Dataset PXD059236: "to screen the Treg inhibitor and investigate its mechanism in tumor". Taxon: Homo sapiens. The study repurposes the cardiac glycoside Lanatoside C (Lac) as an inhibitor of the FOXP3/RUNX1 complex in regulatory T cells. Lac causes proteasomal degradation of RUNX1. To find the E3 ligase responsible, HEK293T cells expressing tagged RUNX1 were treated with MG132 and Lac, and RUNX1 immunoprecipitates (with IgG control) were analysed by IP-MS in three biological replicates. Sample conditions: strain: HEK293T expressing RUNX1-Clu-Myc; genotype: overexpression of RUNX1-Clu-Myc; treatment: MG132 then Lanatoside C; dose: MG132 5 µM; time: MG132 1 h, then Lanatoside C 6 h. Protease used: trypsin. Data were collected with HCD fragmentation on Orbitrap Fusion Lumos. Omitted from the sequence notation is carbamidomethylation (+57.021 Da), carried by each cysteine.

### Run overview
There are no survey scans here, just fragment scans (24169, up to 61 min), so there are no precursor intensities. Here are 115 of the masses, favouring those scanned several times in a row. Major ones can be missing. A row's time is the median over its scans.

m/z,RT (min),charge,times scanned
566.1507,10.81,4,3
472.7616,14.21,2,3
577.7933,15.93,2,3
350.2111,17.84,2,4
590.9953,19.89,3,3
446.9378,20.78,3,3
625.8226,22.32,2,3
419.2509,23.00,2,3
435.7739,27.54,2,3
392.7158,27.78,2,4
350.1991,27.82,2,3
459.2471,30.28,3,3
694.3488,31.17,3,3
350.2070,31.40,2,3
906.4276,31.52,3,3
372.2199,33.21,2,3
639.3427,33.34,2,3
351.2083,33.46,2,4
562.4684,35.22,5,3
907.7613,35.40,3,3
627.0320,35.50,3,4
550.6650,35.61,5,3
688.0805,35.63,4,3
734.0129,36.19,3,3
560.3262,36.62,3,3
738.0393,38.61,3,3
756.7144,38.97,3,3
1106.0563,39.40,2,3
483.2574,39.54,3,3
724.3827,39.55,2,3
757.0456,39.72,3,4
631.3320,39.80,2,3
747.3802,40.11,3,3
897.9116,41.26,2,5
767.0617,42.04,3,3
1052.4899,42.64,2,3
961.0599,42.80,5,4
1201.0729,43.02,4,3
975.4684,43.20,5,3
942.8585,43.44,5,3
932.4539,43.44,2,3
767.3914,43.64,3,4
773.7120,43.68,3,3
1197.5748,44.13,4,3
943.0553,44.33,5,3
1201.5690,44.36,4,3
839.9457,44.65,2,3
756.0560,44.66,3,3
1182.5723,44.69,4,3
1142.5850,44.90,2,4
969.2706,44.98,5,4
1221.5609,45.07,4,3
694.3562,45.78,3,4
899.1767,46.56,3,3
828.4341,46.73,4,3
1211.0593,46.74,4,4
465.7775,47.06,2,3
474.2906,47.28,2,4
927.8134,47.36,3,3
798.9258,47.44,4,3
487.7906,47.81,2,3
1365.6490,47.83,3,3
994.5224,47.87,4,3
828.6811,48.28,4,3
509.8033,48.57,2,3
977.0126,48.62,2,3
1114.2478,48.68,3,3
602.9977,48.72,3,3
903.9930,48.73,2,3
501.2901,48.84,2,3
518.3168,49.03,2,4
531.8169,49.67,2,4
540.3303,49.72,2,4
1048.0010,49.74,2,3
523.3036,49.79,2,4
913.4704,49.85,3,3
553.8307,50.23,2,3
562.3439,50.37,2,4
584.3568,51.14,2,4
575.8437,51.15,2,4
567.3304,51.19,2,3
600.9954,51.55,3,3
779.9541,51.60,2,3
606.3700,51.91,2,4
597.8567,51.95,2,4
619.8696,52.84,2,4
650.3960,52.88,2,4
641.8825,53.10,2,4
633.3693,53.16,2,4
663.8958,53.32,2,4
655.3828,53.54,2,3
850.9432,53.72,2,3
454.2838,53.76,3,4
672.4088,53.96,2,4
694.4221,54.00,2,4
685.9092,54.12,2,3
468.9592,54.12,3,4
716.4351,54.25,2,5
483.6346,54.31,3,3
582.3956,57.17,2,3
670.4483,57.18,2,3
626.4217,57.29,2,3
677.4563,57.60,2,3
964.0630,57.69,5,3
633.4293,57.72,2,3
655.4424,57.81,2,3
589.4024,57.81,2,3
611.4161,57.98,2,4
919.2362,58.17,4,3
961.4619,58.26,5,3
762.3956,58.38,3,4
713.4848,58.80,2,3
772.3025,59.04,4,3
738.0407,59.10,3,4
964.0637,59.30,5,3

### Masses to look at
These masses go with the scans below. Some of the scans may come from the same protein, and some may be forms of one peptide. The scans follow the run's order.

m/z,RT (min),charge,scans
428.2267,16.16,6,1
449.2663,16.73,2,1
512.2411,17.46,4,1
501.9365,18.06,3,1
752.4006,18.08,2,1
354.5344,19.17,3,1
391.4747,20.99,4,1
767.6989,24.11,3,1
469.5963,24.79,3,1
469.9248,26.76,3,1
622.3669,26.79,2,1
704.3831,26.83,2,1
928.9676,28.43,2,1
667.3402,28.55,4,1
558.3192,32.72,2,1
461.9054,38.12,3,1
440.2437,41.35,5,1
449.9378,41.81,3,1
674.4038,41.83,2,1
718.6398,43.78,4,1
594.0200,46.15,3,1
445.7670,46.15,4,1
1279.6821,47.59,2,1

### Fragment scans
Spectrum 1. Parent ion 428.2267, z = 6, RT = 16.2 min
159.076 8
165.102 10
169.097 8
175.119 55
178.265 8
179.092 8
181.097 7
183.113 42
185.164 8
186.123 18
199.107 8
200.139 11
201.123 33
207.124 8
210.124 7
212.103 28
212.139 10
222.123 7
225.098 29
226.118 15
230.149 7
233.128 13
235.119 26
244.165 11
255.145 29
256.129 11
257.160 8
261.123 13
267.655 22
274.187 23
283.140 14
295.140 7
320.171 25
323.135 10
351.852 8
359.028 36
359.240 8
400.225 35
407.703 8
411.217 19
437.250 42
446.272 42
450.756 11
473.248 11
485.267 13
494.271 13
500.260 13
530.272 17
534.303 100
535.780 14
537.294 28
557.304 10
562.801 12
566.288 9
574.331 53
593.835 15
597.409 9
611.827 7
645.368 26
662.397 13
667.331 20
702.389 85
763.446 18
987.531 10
Proposed peptide: EVYRHFGKAPGTPHSHTKPYVR (strong)
Peak labels: y4 = 534.303, y1 = 175.119, y3 = 437.250, a2 = 201.123, y5-NH3 = 645.368, y2 = 274.187, y4++ = 267.655, b5-H2O = 667.331, y6 = 763.446, b4-H2O = 530.272, APG internal = 226.118, b9-H2O++ = 535.780, y5 = 662.397, b8-H2O++ = 500.260, y8-H2O++ = 485.267, y8++ = 494.271, y9++ = 562.801, PGT internal = 256.129, y7++ = 450.756, y8 = 987.531, y2-NH3 = 257.160, b6-H2O++ = 407.703
Further peaks fit a co-eluting peptide: TKTPGPGAQSALR/3 at m/z 428.57, with b2 = 230.149, y3 = 359.240, y4 = 446.272, y5 = 574.331, y7 = 702.389

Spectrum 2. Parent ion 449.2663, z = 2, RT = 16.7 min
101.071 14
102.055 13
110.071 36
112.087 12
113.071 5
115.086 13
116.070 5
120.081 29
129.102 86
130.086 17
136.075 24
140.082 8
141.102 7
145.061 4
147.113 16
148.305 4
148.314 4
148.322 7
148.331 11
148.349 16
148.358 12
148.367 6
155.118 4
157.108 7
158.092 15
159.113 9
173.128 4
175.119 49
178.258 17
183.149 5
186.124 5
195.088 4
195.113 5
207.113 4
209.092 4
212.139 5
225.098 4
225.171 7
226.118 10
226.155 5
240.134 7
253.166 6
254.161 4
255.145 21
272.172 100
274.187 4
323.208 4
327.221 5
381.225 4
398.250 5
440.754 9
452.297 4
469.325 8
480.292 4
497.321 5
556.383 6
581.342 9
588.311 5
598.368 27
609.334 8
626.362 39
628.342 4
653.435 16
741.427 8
Proposed peptide: RLQVEPR (very strong)
Peak labels: y2 = 272.172, y1 = 175.119, b5 = 626.362, a5 = 598.368, y2-NH3 = 255.145, y1-NH3 = 158.092, imm(Q) = 101.071, imm(E) = 102.055, imm(R-NH3) = 112.087, p-NH3++ = 440.754, b5-NH3 = 609.334, a4 = 469.325, y6 = 741.427, y1-H2O = 157.108, b2-NH3 = 253.166, b4 = 497.321, b3 = 398.250, y2-H2O = 254.161, b4-NH3 = 480.292, b3-NH3 = 381.225, y5 = 628.342

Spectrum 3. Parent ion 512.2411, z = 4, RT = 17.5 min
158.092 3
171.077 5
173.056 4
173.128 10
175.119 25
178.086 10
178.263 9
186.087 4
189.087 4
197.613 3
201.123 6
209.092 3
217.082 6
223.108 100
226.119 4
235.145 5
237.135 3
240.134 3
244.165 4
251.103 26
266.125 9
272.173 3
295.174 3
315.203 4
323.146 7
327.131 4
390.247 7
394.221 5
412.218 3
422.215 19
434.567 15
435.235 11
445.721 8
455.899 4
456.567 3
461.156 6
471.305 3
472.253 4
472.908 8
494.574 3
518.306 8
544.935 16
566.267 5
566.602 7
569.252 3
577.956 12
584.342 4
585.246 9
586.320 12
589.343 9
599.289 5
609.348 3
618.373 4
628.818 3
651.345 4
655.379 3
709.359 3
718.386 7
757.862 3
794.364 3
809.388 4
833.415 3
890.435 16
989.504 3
Proposed peptide: unidentified

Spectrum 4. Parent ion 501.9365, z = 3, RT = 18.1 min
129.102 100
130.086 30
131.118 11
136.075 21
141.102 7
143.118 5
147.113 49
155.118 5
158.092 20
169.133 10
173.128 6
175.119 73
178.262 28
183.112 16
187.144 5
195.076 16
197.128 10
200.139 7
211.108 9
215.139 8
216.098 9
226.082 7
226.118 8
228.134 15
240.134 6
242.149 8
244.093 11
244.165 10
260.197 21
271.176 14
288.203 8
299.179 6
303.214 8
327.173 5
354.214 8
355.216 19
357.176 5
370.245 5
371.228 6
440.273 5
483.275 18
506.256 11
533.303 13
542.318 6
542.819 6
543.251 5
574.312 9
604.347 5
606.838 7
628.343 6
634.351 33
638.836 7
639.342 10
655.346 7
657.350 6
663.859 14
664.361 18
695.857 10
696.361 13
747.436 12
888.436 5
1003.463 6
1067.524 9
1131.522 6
Proposed peptide: INEIRQM(+15.99)SGAQIK (strong)
Peak labels: y1-H2O = 129.102, y1 = 147.113, y1-NH3 = 130.086, y2 = 260.197, y12-CH4SO++ isotope = 664.361, b2 = 228.134, y12-CH4SO++ = 663.859, y12++ isotope = 696.361, y11++ isotope = 639.342, y12++ = 695.857, b2-NH3 = 211.108, y10++ = 574.312, y11-CH4SO++ = 606.838, a2 = 200.139, y11++ = 638.836, y10-CH4SO++ isotope = 542.819, y3-NH3 = 371.228, y10-CH4SO++ = 542.318, y3-H2O = 370.245, b3 = 357.176

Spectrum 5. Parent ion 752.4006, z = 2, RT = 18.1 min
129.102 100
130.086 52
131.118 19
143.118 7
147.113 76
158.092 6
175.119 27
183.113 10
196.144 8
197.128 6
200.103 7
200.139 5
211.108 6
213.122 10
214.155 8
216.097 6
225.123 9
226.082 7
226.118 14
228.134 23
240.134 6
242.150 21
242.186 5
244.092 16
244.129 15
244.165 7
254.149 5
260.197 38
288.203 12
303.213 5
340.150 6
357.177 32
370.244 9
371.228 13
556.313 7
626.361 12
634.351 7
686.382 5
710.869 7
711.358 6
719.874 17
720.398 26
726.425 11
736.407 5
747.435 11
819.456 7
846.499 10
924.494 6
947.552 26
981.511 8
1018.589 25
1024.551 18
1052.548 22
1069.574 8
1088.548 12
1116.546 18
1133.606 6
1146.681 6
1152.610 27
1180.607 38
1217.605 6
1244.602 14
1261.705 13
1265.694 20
Same neutral mass as scan 4, in a different charge state and at about the same time. Recurring here: that scan's b2, b3, y1 and y2.
Proposed peptide: INEIRQM(+15.99)SGAQIK (very strong)
Peak labels: y1-H2O = 129.102, y1 = 147.113, y1-NH3 = 130.086, y2 = 260.197, b11-CH4SO = 1180.607, b3 = 357.177, p-CH4SO++ = 720.398, b2 = 228.134, b10-CH4SO = 1052.548, b10 = 1116.546, b11 = 1244.602, y3-NH3 = 371.228, b5 = 626.361, a10 = 1088.548, y3-H2O = 370.244, b9-CH4SO = 981.511, b8-CH4SO = 924.494, b2-NH3 = 211.108, b3-NH3 = 340.150, SGA internal = 216.097, y7-CH4SO = 686.382, y2-H2O = 242.186, a2 = 200.139, b6-H2O = 736.407

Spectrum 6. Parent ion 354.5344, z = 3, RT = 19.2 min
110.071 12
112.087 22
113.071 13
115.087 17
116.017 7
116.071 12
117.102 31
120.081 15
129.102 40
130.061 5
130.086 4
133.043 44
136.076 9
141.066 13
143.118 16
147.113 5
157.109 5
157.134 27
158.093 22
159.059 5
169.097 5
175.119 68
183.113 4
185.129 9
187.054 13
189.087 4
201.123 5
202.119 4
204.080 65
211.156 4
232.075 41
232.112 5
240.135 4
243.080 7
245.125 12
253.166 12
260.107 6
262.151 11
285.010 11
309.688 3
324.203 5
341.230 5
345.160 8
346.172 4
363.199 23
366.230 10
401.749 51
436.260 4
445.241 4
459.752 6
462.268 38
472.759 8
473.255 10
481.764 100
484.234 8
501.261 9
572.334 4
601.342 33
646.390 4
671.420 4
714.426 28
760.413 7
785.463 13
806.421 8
Proposed peptide: VCALRVTSR (very strong)
Peak labels: y8++ = 481.764, y1 = 175.119, CA-CO internal = 204.080, y7++ = 401.749, imm(C(cam)) = 133.043, CA internal = 232.075, y4 = 462.268, y5-NH3 = 601.342, y6-NH3 = 714.426, AL-CO internal = 157.134, y3 = 363.199, y1-NH3 = 158.093, imm(R-NH3) = 112.087, y7-NH3 = 785.463, y2-NH3 = 245.125, y2 = 262.151, y8-NH3++ = 473.255, y6++ = 366.230, AL internal = 185.129, CALR internal = 501.261, y8-H2O++ = 472.759, CAL internal = 345.160, b2 = 260.107, a2 = 232.112, VT internal = 201.123, y1-H2O = 157.109, ALR internal = 341.230, TS internal = 189.087, VT-H2O internal = 183.113, y4-NH3 = 445.241, y3-NH3 = 346.172, y5++ = 309.688

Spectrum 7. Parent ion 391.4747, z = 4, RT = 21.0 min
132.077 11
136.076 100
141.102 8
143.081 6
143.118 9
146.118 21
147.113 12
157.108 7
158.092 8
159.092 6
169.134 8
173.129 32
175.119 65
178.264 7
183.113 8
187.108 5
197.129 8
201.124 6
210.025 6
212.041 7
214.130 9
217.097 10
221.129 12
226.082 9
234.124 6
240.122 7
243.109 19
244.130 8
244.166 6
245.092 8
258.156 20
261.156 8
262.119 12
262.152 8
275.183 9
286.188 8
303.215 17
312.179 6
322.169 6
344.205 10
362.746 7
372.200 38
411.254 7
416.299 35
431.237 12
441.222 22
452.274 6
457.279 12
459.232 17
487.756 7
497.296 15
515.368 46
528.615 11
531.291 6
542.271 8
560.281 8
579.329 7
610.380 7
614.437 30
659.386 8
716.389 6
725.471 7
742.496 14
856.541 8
Proposed peptide: RTNSTFNQVVLKR (very strong)
Peak labels: y1 = 175.119, y4 = 515.368, b3 = 372.200, y3 = 416.299, y5 = 614.437, b4-H2O = 441.222, b2 = 258.156, NQ internal = 243.109, y2 = 303.215, b4 = 459.232, y6 = 742.496, a4 = 431.237, FN internal = 262.119, a3 = 344.205, y7+++ = 286.188, y1-NH3 = 158.092, b5-H2O = 542.271, b5 = 560.281, y7 = 856.541, y1-H2O = 157.108, y6-NH3 = 725.471, FN-CO internal = 234.124

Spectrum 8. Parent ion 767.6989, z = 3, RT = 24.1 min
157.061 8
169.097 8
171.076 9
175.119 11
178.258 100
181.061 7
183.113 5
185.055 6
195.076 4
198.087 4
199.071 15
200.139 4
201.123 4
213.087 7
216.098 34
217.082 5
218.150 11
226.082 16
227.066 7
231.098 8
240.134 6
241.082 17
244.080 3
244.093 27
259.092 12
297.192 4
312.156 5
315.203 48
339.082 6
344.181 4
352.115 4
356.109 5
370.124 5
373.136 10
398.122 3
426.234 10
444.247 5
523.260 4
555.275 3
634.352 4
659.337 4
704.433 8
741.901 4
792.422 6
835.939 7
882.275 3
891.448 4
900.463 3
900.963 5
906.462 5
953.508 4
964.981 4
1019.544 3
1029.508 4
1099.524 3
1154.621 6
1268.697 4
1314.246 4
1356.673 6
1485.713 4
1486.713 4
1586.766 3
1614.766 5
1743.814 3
Proposed peptide: NEEEESTSQIERPLSQEPAK (very strong)
Peak labels: y3 = 315.203, a2 = 216.098, b2 = 244.093, b2-H2O = 226.082, y2 = 218.150, b3 = 373.136, y4-H2O = 426.234, b2-NH3 = 227.066, y15++ = 835.939, y14++ = 792.422, y10 = 1154.621, y16++ isotope = 900.963, b3-NH3 = 356.109, y4 = 444.247, y13++ = 741.901, y18++ = 1029.508, y2-NH3 = 201.123, y2-H2O = 200.139, y11++ = 634.352, y16-H2O++ = 891.448, y17++ = 964.981, y3-H2O = 297.192, y6 = 659.337, y5-NH3 = 555.275, y16++ = 900.463

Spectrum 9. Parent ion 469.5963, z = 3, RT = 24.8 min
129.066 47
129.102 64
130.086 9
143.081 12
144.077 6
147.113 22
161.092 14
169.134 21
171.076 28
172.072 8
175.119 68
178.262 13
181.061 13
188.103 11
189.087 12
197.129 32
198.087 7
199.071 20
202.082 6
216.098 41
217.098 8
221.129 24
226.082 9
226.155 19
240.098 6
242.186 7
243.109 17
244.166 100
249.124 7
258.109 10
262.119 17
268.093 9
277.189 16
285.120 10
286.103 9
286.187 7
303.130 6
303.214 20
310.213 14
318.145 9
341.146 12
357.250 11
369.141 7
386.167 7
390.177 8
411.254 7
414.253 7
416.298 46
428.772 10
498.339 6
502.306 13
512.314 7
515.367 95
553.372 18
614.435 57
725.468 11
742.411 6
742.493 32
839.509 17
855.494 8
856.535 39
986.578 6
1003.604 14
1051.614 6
Compared with scan 7, this peptide measures about 156.10 Da lighter. Shared peaks include that scan's y1, y2, y3, y4, y5, y6 and y7. Moved by the same mass: scan 7's b3 to 216.098 (b2 here), b4 to 303.130 (b3 here).
Proposed peptide: TNSTFNQVVLKR (very strong)
Peak labels: y4 = 515.367, y1 = 175.119, y5 = 614.435, y3 = 416.298, b2 = 216.098, y7 = 856.535, y6 = 742.493, ST-H2O internal = 171.076, TF-CO internal = 221.129, y2 = 303.214, b2-NH3 = 199.071, NQ internal = 243.109, FN internal = 262.119, y7-NH3 = 839.509, y8 = 1003.604, ST-CO internal = 161.092, y8++ = 502.306, ST internal = 189.087, a2 = 188.103, y6-NH3 = 725.468, y7++ = 428.772, b3-H2O = 285.120, b3-NH3 = 286.103, FNQ internal = 390.177, b4-H2O = 386.167, y2-NH3 = 286.187, TF internal = 249.124, b2-H2O = 198.087, b3 = 303.130, NS internal = 202.082, y4-NH3 = 498.339, y8-NH3 = 986.578
Further peaks fit a co-eluting peptide: KLNKEELPVIPK/3 at m/z 469.96, with y1 = 147.113, b2 = 242.186, y2 = 244.166, y3 = 357.250, y5 = 553.372, b6 = 742.411, b7 = 855.494, b9 = 1051.614

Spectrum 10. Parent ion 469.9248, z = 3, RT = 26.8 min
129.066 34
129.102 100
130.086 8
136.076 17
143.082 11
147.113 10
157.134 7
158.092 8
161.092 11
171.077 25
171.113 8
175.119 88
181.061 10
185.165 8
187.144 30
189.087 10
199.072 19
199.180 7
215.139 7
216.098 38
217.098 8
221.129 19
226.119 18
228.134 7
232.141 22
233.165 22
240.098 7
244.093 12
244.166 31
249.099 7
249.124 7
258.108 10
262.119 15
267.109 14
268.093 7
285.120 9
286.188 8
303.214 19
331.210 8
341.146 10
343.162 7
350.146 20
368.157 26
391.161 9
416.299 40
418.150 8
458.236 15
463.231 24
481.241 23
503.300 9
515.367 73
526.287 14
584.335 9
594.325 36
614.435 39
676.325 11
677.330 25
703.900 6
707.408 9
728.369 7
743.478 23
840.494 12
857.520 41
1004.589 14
Relative to scan 9, the neutral mass is about 0.99 Da heavier. The peaks in common include that scan's b2, y1, y2, y3, y4 and y5. Shifted by that mass: scan 9's y6 to 743.478, y7 to 857.520, y8 to 1004.589.
Proposed peptide: TNSTFNQ(+0.98)VVLKR (strong)
Peak labels: y1 = 175.119, y4 = 515.367, y7 = 857.520, y3 = 416.299, y5 = 614.435, b2 = 216.098, y6 = 743.478, b2-NH3 = 199.072, y2 = 303.214, y8 = 1004.589, y7-NH3 = 840.494, FNQ(+0.98) internal = 391.161, b3-H2O = 285.120, y1-NH3 = 158.092, y2-NH3 = 286.188, NQ(+0.98)V internal = 343.162

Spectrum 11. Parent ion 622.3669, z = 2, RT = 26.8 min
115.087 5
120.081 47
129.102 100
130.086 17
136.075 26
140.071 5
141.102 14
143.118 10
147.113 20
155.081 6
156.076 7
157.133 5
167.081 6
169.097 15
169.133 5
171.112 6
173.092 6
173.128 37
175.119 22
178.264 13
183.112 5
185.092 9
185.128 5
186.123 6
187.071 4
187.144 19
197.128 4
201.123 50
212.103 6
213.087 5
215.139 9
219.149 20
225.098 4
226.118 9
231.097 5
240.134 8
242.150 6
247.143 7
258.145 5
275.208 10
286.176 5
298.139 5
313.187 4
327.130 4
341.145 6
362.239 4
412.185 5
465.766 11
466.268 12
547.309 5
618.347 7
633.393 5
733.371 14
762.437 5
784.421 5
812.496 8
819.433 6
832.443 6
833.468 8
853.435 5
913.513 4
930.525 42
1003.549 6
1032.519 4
Proposed peptide: SLIPAEGTLSKK (very strong)
Peak labels: y1-H2O = 129.102, b2 = 201.123, y9 = 930.525, a2 = 173.128, y1 = 147.113, y1-NH3 = 130.086, y9++ isotope = 466.268, y9++ = 465.766, y2 = 275.208, y8 = 833.468, y6 = 633.393, PAE internal = 298.139, b2-H2O = 183.112, y7 = 762.437, y3 = 362.239

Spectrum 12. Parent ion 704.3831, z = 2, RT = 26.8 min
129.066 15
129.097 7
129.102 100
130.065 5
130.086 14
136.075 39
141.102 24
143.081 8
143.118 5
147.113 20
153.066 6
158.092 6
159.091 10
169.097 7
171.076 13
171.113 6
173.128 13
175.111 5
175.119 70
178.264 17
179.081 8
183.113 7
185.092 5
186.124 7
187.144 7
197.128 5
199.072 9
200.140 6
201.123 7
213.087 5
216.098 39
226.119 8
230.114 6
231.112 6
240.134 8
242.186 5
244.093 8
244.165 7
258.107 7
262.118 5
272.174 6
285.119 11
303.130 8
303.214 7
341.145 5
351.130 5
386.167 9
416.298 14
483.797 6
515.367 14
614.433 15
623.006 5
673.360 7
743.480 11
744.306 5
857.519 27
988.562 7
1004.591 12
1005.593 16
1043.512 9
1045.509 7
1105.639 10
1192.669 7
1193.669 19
The same neutral mass as scan 10, in a different charge state and at about the same time. Recurring here: that scan's y1, y2, y3, y4, y5, y6, y7 and y8.
Proposed peptide: TNSTFNQ(+0.98)VVLKR (strong); else TNSTFN(+0.98)QVVLKR (very weak)
The doubt is over which residue is modified.
Peak labels, taking the likeliest candidate: y1 = 175.119, b2 = 216.098, y7 = 857.519, y5 = 614.433, y3 = 416.298, y4 = 515.367, y8 = 1004.591, b3-H2O = 285.119, y6 = 743.480, y9 = 1105.639, b2-NH3 = 199.072, b4-H2O = 386.167, b3 = 303.130, y2 = 303.214, y10 = 1192.669, y1-NH3 = 158.092

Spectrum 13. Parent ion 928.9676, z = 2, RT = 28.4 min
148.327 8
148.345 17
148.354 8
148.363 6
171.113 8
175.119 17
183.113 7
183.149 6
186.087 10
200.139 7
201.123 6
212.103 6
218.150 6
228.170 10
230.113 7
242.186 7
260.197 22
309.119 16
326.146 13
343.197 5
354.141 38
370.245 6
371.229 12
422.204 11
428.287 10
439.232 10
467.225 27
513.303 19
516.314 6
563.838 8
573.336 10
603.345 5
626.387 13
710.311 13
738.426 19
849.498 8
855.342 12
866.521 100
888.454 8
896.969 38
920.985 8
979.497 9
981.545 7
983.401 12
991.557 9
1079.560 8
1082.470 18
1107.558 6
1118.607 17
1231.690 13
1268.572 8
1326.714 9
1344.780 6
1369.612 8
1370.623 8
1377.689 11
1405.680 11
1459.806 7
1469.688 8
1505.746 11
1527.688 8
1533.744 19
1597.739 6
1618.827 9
Compared with scan 5, the neutral mass is about 353.13 Da heavier. Recurring here: that scan's y2. Moved by the same mass: that scan's b3 to 710.311 (b7 here), b5 to 979.497 (b9 here), b10 to 1469.688 (b14 here), b11 to 1597.739 (b15 here).
Proposed peptide: (-17.03)-QGANINEIRQM(+15.99)SGAQIK (very strong)
Peak labels: p-CH4SO++ = 896.969, b4 = 354.141, b5 = 467.225, y2 = 260.197, b15-CH4SO = 1533.744, a4 = 326.146, b7 = 710.311, y3-NH3 = 371.229, b14-CH4SO = 1405.680, a5 = 439.232, y12-CH4SO = 1326.714, b9 = 979.497, a10 = 1079.560, b14 = 1469.688, y2-H2O = 242.186, a3 = 212.103, y5 = 516.314, b15 = 1597.739, y3-H2O = 370.245, b10 = 1107.558, y6 = 603.345
Further peaks fit a co-eluting peptide: GIVKDIIHDPGRGAPLAK/2 at m/z 929.04, with b2 = 171.113, y2 = 218.150, y4 = 428.287, b5 = 513.303, b6 = 626.387, y9 = 866.521, y10 = 981.545, b9 = 991.557, y11 = 1118.607, y12 = 1231.690, y13 = 1344.780, y14 = 1459.806

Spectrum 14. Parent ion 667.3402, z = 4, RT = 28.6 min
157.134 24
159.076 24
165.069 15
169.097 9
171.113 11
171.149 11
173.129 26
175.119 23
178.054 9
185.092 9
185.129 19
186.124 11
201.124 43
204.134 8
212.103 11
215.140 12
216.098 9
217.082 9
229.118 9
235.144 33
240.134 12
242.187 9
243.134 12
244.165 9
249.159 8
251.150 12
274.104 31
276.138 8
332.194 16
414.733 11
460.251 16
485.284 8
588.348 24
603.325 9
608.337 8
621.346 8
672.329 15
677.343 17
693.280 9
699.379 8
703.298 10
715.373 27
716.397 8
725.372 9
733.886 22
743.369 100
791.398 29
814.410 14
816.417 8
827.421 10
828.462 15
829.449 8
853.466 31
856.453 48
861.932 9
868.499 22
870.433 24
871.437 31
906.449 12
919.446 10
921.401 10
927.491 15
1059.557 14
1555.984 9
Proposed peptide: LADRESALASADLEEEIHQKQGQK (very strong)
Peak labels: b7 = 743.369, b8 = 856.453, DL-CO internal = 201.124, SAD internal = 274.104, y7 = 853.466, y13++ = 791.398, a7 = 715.373, y15++ = 870.433, a2 = 157.134, y5 = 588.348, SA internal = 159.076, y12++ = 733.886, b2 = 185.129, y11++ = 677.343, y3 = 332.194, y4 = 460.251, b9 = 927.491, b6 = 672.329, a8 = 828.462, IH internal = 251.150, LE internal = 243.134, LE-CO internal = 215.140, ES internal = 217.082, DL internal = 229.118, y12-NH3++ = 725.372, y6-NH3 = 699.379

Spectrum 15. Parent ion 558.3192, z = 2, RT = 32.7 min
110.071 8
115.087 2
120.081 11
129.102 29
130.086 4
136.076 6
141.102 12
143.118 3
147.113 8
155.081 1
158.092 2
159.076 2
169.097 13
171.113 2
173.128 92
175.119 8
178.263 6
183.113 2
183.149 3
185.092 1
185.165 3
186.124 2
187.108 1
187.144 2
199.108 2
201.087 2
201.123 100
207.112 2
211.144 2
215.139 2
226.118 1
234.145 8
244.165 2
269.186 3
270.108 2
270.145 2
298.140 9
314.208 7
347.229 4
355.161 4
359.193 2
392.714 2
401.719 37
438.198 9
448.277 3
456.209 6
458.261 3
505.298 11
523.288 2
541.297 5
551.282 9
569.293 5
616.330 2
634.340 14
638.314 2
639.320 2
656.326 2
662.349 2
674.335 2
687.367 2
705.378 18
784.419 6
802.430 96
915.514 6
Compared with scan 11, the neutral mass is about 128.10 Da lighter. The peaks in common include scan 11's b2 and y1. Moved by the same mass: scan 11's y3 to 234.145 (y2 here), y6 to 505.298 (y5 here), y7 to 634.340 (y6 here), y8 to 705.378 (y7 here), y9 to 802.430 (y8 here).
Proposed peptide: SLIPAEGTLSK (very strong)
Peak labels: b2 = 201.123, y8 = 802.430, a2 = 173.128, y8++ = 401.719, y1-H2O = 129.102, y7 = 705.378, y6 = 634.340, PA internal = 169.097, PA-CO internal = 141.102, y5 = 505.298, PAE internal = 298.140, y2 = 234.145, y1 = 147.113, b3 = 314.208, y8-H2O = 784.419, PAEGT internal = 456.209, y9 = 915.514, PAEGTL internal = 569.293, y1-NH3 = 130.086, y3 = 347.229, PAEG internal = 355.161, IP-CO internal = 183.149, y4 = 448.277, y9++ = 458.261, AE internal = 201.087, y6-H2O = 616.330, IP internal = 211.144, y8-H2O++ = 392.714, b2-H2O = 183.113, GT internal = 159.076, TL-CO internal = 187.144, GTLS internal = 359.193, TL internal = 215.139, y7-H2O = 687.367

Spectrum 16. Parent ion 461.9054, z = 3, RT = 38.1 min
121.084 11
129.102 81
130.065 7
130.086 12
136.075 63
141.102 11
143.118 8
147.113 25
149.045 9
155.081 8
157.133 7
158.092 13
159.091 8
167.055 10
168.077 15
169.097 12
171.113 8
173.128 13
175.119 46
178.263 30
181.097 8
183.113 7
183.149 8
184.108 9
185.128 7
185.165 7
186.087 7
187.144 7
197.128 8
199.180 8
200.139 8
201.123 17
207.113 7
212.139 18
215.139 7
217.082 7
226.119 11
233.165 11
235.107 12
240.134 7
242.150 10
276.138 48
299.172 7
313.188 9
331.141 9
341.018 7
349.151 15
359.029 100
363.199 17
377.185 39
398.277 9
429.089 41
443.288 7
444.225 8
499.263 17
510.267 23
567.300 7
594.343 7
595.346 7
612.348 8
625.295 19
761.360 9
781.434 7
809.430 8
Proposed peptide: INRDLFDFSTR (very strong)
Peak labels: y1 = 175.119, y4 = 510.267, y5 = 625.295, y3 = 363.199, b4 = 499.263, y1-NH3 = 158.092, b3-NH3++ = 184.108, a2 = 200.139, b5 = 612.348

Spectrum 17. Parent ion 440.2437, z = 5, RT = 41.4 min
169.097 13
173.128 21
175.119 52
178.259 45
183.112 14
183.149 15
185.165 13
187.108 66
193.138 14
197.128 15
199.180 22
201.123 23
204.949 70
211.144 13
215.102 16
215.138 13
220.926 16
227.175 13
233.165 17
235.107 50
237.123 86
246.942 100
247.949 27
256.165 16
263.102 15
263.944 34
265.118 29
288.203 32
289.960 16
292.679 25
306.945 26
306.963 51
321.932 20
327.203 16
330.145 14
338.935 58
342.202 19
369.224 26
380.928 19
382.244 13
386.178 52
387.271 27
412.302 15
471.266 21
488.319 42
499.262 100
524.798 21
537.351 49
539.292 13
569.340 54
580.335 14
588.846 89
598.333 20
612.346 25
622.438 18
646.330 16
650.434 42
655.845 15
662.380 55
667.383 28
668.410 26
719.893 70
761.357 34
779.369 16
Proposed peptide: INRDLFDFSTRFITRPAK (strong)
Peak labels: b4 = 499.262, y10++ = 588.846, y12++ = 719.893, y11++ = 662.380, y6-NH3 = 668.410, b5 = 612.346, y2-NH3 = 201.123, a4 = 471.266, y10-NH3++ = 580.335

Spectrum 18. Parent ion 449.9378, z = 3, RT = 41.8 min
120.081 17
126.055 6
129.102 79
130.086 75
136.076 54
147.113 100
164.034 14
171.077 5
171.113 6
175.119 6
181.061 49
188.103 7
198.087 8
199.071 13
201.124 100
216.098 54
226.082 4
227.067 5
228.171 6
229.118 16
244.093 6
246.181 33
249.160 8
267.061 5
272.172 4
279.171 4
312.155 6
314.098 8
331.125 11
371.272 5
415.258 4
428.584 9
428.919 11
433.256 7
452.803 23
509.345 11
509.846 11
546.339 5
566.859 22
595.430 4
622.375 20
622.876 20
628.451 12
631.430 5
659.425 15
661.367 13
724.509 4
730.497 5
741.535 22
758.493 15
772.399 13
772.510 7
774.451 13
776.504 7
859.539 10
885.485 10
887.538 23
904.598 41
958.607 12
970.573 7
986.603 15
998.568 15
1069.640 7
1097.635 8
Proposed peptide: SQDIYLRLLVK (very strong)
Peak labels: y1 = 147.113, DI-CO internal = 201.124, y1-H2O = 129.102, y1-NH3 = 130.086, b2 = 216.098, imm(Y) = 136.076, y7 = 904.598, y2 = 246.181, y7++ = 452.803, y6 = 741.535, y9++ = 566.859, y10-NH3++ isotope = 622.876, y10-NH3++ = 622.375, DI internal = 229.118, b2-NH3 = 199.071, y5 = 628.451, y8++ isotope = 509.846, y8++ = 509.345, b3 = 331.125, b3-NH3 = 314.098, b2-H2O = 198.087, a2 = 188.103, YLR internal = 433.256, y2-H2O = 228.171, QD internal = 244.093, IYLR internal = 546.339, y6++ = 371.272, y6-NH3 = 724.509

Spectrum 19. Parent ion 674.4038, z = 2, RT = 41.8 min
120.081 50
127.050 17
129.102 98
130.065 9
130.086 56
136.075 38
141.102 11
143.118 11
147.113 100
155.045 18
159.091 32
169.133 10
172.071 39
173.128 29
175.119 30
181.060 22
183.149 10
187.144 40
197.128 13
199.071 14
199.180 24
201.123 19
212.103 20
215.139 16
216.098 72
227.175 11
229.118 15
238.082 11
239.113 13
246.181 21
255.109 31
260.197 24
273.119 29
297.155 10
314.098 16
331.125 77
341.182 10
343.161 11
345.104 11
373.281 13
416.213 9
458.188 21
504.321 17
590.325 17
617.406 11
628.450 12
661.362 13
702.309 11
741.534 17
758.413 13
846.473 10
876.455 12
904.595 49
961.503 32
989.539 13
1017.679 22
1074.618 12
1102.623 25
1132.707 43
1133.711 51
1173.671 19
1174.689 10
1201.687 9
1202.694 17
The same neutral mass as scan 18, in a different charge state and at about the same time. The peaks in common include scan 18's b2, b3, y1, y2, y5, y6 and y7.
Proposed peptide: SQDIYLRLLVK (very strong)
Peak labels: y1 = 147.113, y1-H2O = 129.102, b3 = 331.125, b2 = 216.098, y1-NH3 = 130.086, y9 isotope = 1133.711, y7 = 904.595, y9 = 1132.707, imm(Y) = 136.075, b9 = 1102.623, y8 = 1017.679, y2 = 246.181, y6 = 741.534, b3-NH3 = 314.098, b2-NH3 = 199.071, b8 = 989.539, y5 = 628.450, b7 = 876.455, b10 = 1201.687

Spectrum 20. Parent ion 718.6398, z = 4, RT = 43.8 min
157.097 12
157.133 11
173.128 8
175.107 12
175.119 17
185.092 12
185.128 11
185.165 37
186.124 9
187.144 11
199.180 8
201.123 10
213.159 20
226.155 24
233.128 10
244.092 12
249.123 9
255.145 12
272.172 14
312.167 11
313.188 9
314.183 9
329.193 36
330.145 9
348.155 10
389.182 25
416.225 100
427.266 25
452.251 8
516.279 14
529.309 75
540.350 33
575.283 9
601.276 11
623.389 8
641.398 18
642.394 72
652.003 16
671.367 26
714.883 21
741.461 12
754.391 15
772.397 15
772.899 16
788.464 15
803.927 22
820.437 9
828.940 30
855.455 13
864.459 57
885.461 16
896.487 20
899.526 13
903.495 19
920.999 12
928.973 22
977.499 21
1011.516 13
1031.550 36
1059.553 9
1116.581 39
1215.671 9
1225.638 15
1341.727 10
Proposed peptide: AGGKILTFDQLALDSPKGCGTVLLSGPR (very strong)
Peak labels: y4 = 416.225, y5 = 529.309, y6 = 642.394, y17++ = 864.459, y11 = 1116.581, VL-CO internal = 185.165, b10 = 1031.550, y3 = 329.193, b6 = 540.350, y16++ = 828.940, y13++ = 671.367, b5 = 427.266, PK internal = 226.155, y14++ = 714.883, VL internal = 213.159, b9 = 903.495, b7 = 641.398, y1 = 175.119, y15++ isotope = 772.899, y15++ = 772.397, b8 = 788.464, y2 = 272.172, b10++ = 516.279, y17-H2O++ = 855.455, y9 = 899.526, SP-CO internal = 157.097, SP internal = 185.092, y2-NH3 = 255.145, y7 = 741.461, DQ internal = 244.092, y18++ = 920.999, y3-NH3 = 312.167, LA-CO internal = 157.133, LA internal = 185.128, PKGCGT internal = 601.276, y13 = 1341.727, TV internal = 201.123, b12 = 1215.671, y10 = 1059.553, GK internal = 186.124, y6-NH3++ = 313.188, TF internal = 249.123, b4 = 314.183, b7-H2O = 623.389, b9++ = 452.251, TV-CO internal = 173.128

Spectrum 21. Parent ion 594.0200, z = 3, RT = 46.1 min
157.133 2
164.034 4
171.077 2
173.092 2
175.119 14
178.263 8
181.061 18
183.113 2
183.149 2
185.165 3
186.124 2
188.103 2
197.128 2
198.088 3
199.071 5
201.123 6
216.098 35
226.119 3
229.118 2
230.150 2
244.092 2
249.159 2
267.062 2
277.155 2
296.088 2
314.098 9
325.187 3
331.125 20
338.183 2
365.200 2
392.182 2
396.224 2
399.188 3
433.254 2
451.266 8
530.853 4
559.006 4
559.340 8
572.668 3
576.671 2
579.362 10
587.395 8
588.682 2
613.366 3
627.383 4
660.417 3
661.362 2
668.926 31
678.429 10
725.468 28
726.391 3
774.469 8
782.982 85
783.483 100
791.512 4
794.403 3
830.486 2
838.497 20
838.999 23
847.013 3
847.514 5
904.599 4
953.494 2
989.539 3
Compared with scan 19, the neutral mass is about 432.25 Da heavier. Recurring here: scan 19's b2, b3 and b8. Shifted by that mass: scan 19's y1 to 579.362 (y4 here), y2 to 678.429 (y5 here).
Proposed peptide: SQDIYLRLLVKLYR (very strong)
Peak labels: y12++ isotope = 783.483, y12++ = 782.982, b2 = 216.098, y10++ = 668.926, y11++ = 725.468, y13-NH3++ isotope = 838.999, b3 = 331.125, y13-NH3++ = 838.497, y1 = 175.119, y5 = 678.429, y4 = 579.362, b3-NH3 = 314.098, y3 = 451.266, y9++ = 587.395, y12-NH3++ = 774.469, DI-CO internal = 201.123, b2-NH3 = 199.071, y13++ isotope = 847.514, y8++ = 530.853, y6 = 791.512, y7 = 904.599, b2-H2O = 198.088, y13++ = 847.013, b8 = 989.539, y10-NH3++ = 660.417, QD internal = 244.092, y2 = 338.183, DI internal = 229.118, a2 = 188.103, IY-CO internal = 249.159, y3-H2O = 433.254, DIY internal = 392.182, IY internal = 277.155

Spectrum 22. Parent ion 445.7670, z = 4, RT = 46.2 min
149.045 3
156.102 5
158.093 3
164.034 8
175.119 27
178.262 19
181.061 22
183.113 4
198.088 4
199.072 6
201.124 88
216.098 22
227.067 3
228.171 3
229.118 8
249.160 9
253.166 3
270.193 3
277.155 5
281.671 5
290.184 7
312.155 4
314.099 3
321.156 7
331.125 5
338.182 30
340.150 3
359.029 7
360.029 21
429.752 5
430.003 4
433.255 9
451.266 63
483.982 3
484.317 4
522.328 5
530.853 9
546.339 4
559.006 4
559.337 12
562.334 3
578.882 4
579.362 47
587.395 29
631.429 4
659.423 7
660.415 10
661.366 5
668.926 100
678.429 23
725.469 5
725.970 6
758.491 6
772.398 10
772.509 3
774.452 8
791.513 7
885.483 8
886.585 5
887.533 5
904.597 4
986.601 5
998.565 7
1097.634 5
The same neutral mass as scan 21, in a different charge state and at about the same time. Shared peaks include that scan's y4, y5, y6, y7, y8++, y9++, y10++ and y11++.
Proposed peptide: SQDIYLRLLVKLYR (very strong)
Peak labels: y10++ = 668.926, DI-CO internal = 201.124, y3 = 451.266, y4 = 579.362, y2 = 338.182, y9++ = 587.395, y1 = 175.119, y5 = 678.429, b2 = 216.098, y10-NH3++ = 660.415, y3-H2O = 433.255, y8++ = 530.853, IY-CO internal = 249.160, DI internal = 229.118, y2-NH3 = 321.156, y6 = 791.513, y4++ = 290.184, b2-NH3 = 199.072, y11++ isotope = 725.970, y4-NH3++ = 281.671, y11++ = 725.469, IY internal = 277.155, b3 = 331.125, y12+++ = 522.328, b2-H2O = 198.088, IYLR internal = 546.339, y7 = 904.597, y11+++ isotope = 484.317, y9-NH3++ = 578.882, y11+++ = 483.982, y4-NH3 = 562.334, LR internal = 270.193, b3-NH3 = 314.099, y1-NH3 = 158.093, VK internal = 228.171

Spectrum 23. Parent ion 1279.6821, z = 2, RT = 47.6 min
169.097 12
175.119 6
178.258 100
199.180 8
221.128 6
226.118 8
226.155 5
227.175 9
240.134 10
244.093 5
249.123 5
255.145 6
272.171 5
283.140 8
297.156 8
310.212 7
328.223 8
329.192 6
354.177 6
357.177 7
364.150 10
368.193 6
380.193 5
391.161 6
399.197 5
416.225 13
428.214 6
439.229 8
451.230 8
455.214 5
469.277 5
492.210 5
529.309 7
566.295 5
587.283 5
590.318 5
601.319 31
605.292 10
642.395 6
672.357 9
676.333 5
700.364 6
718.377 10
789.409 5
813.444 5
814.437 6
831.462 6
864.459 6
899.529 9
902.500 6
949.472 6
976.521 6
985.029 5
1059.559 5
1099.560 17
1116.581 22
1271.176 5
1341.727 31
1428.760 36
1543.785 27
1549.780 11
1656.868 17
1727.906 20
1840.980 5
Against scan 20, the neutral mass is about 313.18 Da lighter. Shared peaks include scan 20's y4, y5, y6, y9, y10, y11, y13 and y17++. Moved by the same mass: that scan's b6 to 227.175 (b2 here), b7 to 328.223 (b3 here), b9 to 590.318 (b5 here), b10 to 718.377 (b6 here), b12 to 902.500 (b8 here).
Proposed peptide: ILTFDQLALDSPKGCGTVLLSGPR (very strong)
Peak labels: y14 = 1428.760, y13 = 1341.727, y15 = 1543.785, y11 = 1116.581, y17 = 1727.906, y11-NH3 = 1099.560, y16 = 1656.868, y4 = 416.225, TFD internal = 364.150, b6 = 718.377, b2 = 227.175, y9 = 899.529, b3 = 328.223, a2 = 199.180, DQL internal = 357.177, y5 = 529.309, b3-H2O = 310.212, FDQ internal = 391.161, b7 = 831.462, y2-NH3 = 255.145, y6 = 642.395, y19-NH3++ = 976.521, y3 = 329.192, b8 = 902.500, DQLA internal = 428.214, b7-NH3 = 814.437, b6-H2O = 700.364, TF-CO internal = 221.128, y17++ = 864.459, y1 = 175.119, y19++ = 985.029, b7-H2O = 813.444, TFDQ internal = 492.210, DQ internal = 244.093, y10 = 1059.559, b5 = 590.318, y18 = 1840.980, TF internal = 249.123, y4-NH3 = 399.197, p-NH3++ = 1271.176, y2 = 272.171, PK internal = 226.155

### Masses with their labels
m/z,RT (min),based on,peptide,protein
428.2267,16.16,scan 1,EVYRHFGKAPGTPHSHTKPYVR,RPL18
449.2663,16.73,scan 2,RLQVEPR,POLRMT
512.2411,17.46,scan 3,unlabelled,-
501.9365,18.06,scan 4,INEIRQM(+15.99)SGAQIK,PCBP1 (or a close relative)
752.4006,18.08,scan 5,INEIRQM(+15.99)SGAQIK,PCBP1 (or a close relative)
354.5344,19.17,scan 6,VCALRVTSR,RPL18
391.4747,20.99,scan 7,RTNSTFNQVVLKR,RPL18
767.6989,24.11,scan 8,NEEEESTSQIERPLSQEPAK,RBM34
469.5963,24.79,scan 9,TNSTFNQVVLKR,RPL18
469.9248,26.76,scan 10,TNSTFNQ(+0.98)VVLKR,RPL18
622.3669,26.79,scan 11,SLIPAEGTLSKK,RBM34
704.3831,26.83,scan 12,TNSTFNQ(+0.98)VVLKR (site uncertain),RPL18
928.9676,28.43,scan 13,(-17.03)-QGANINEIRQM(+15.99)SGAQIK,PCBP1
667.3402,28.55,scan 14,LADRESALASADLEEEIHQKQGQK,RBM34
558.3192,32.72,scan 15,SLIPAEGTLSK,RBM34
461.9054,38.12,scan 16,INRDLFDFSTR,WDR18
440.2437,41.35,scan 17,INRDLFDFSTRFITRPAK,WDR18
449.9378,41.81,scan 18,SQDIYLRLLVK,RPL18
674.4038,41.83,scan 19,SQDIYLRLLVK,RPL18
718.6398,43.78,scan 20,AGGKILTFDQLALDSPKGCGTVLLSGPR,RPL18
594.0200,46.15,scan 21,SQDIYLRLLVKLYR,RPL18
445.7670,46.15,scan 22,SQDIYLRLLVKLYR,RPL18
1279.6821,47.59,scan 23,ILTFDQLALDSPKGCGTVLLSGPR,RPL18

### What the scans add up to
- Scans 1, 6, 7, 9, 10, 12, 18, 19, 20, 21, 22 and 23: 8 peptides of Large ribosomal subunit protein eL18 (RPL18, Q07020). These scans cover residues 20-33, 38-50, 100-108, 116-143 and 147-168 of its 188 residues.
- Scans 4, 5 and 13: 2 peptides of Poly(rC)-binding protein 1 (PCBP1, Q15365). These scans cover residues 298-314 of its 356 residues. 1 of the peptides could also come from a close relative.
- Scans 8, 11, 14 and 15: 4 peptides of RNA-binding protein 34 (RBM34, P42696). These scans cover residues 85-104, 119-142 and 218-229 of its 430 residues.
- Scans 16 and 17: 2 peptides of WD repeat-containing protein 18 (WDR18, Q9BV38). These scans cover residues 415-432 of its 432 residues.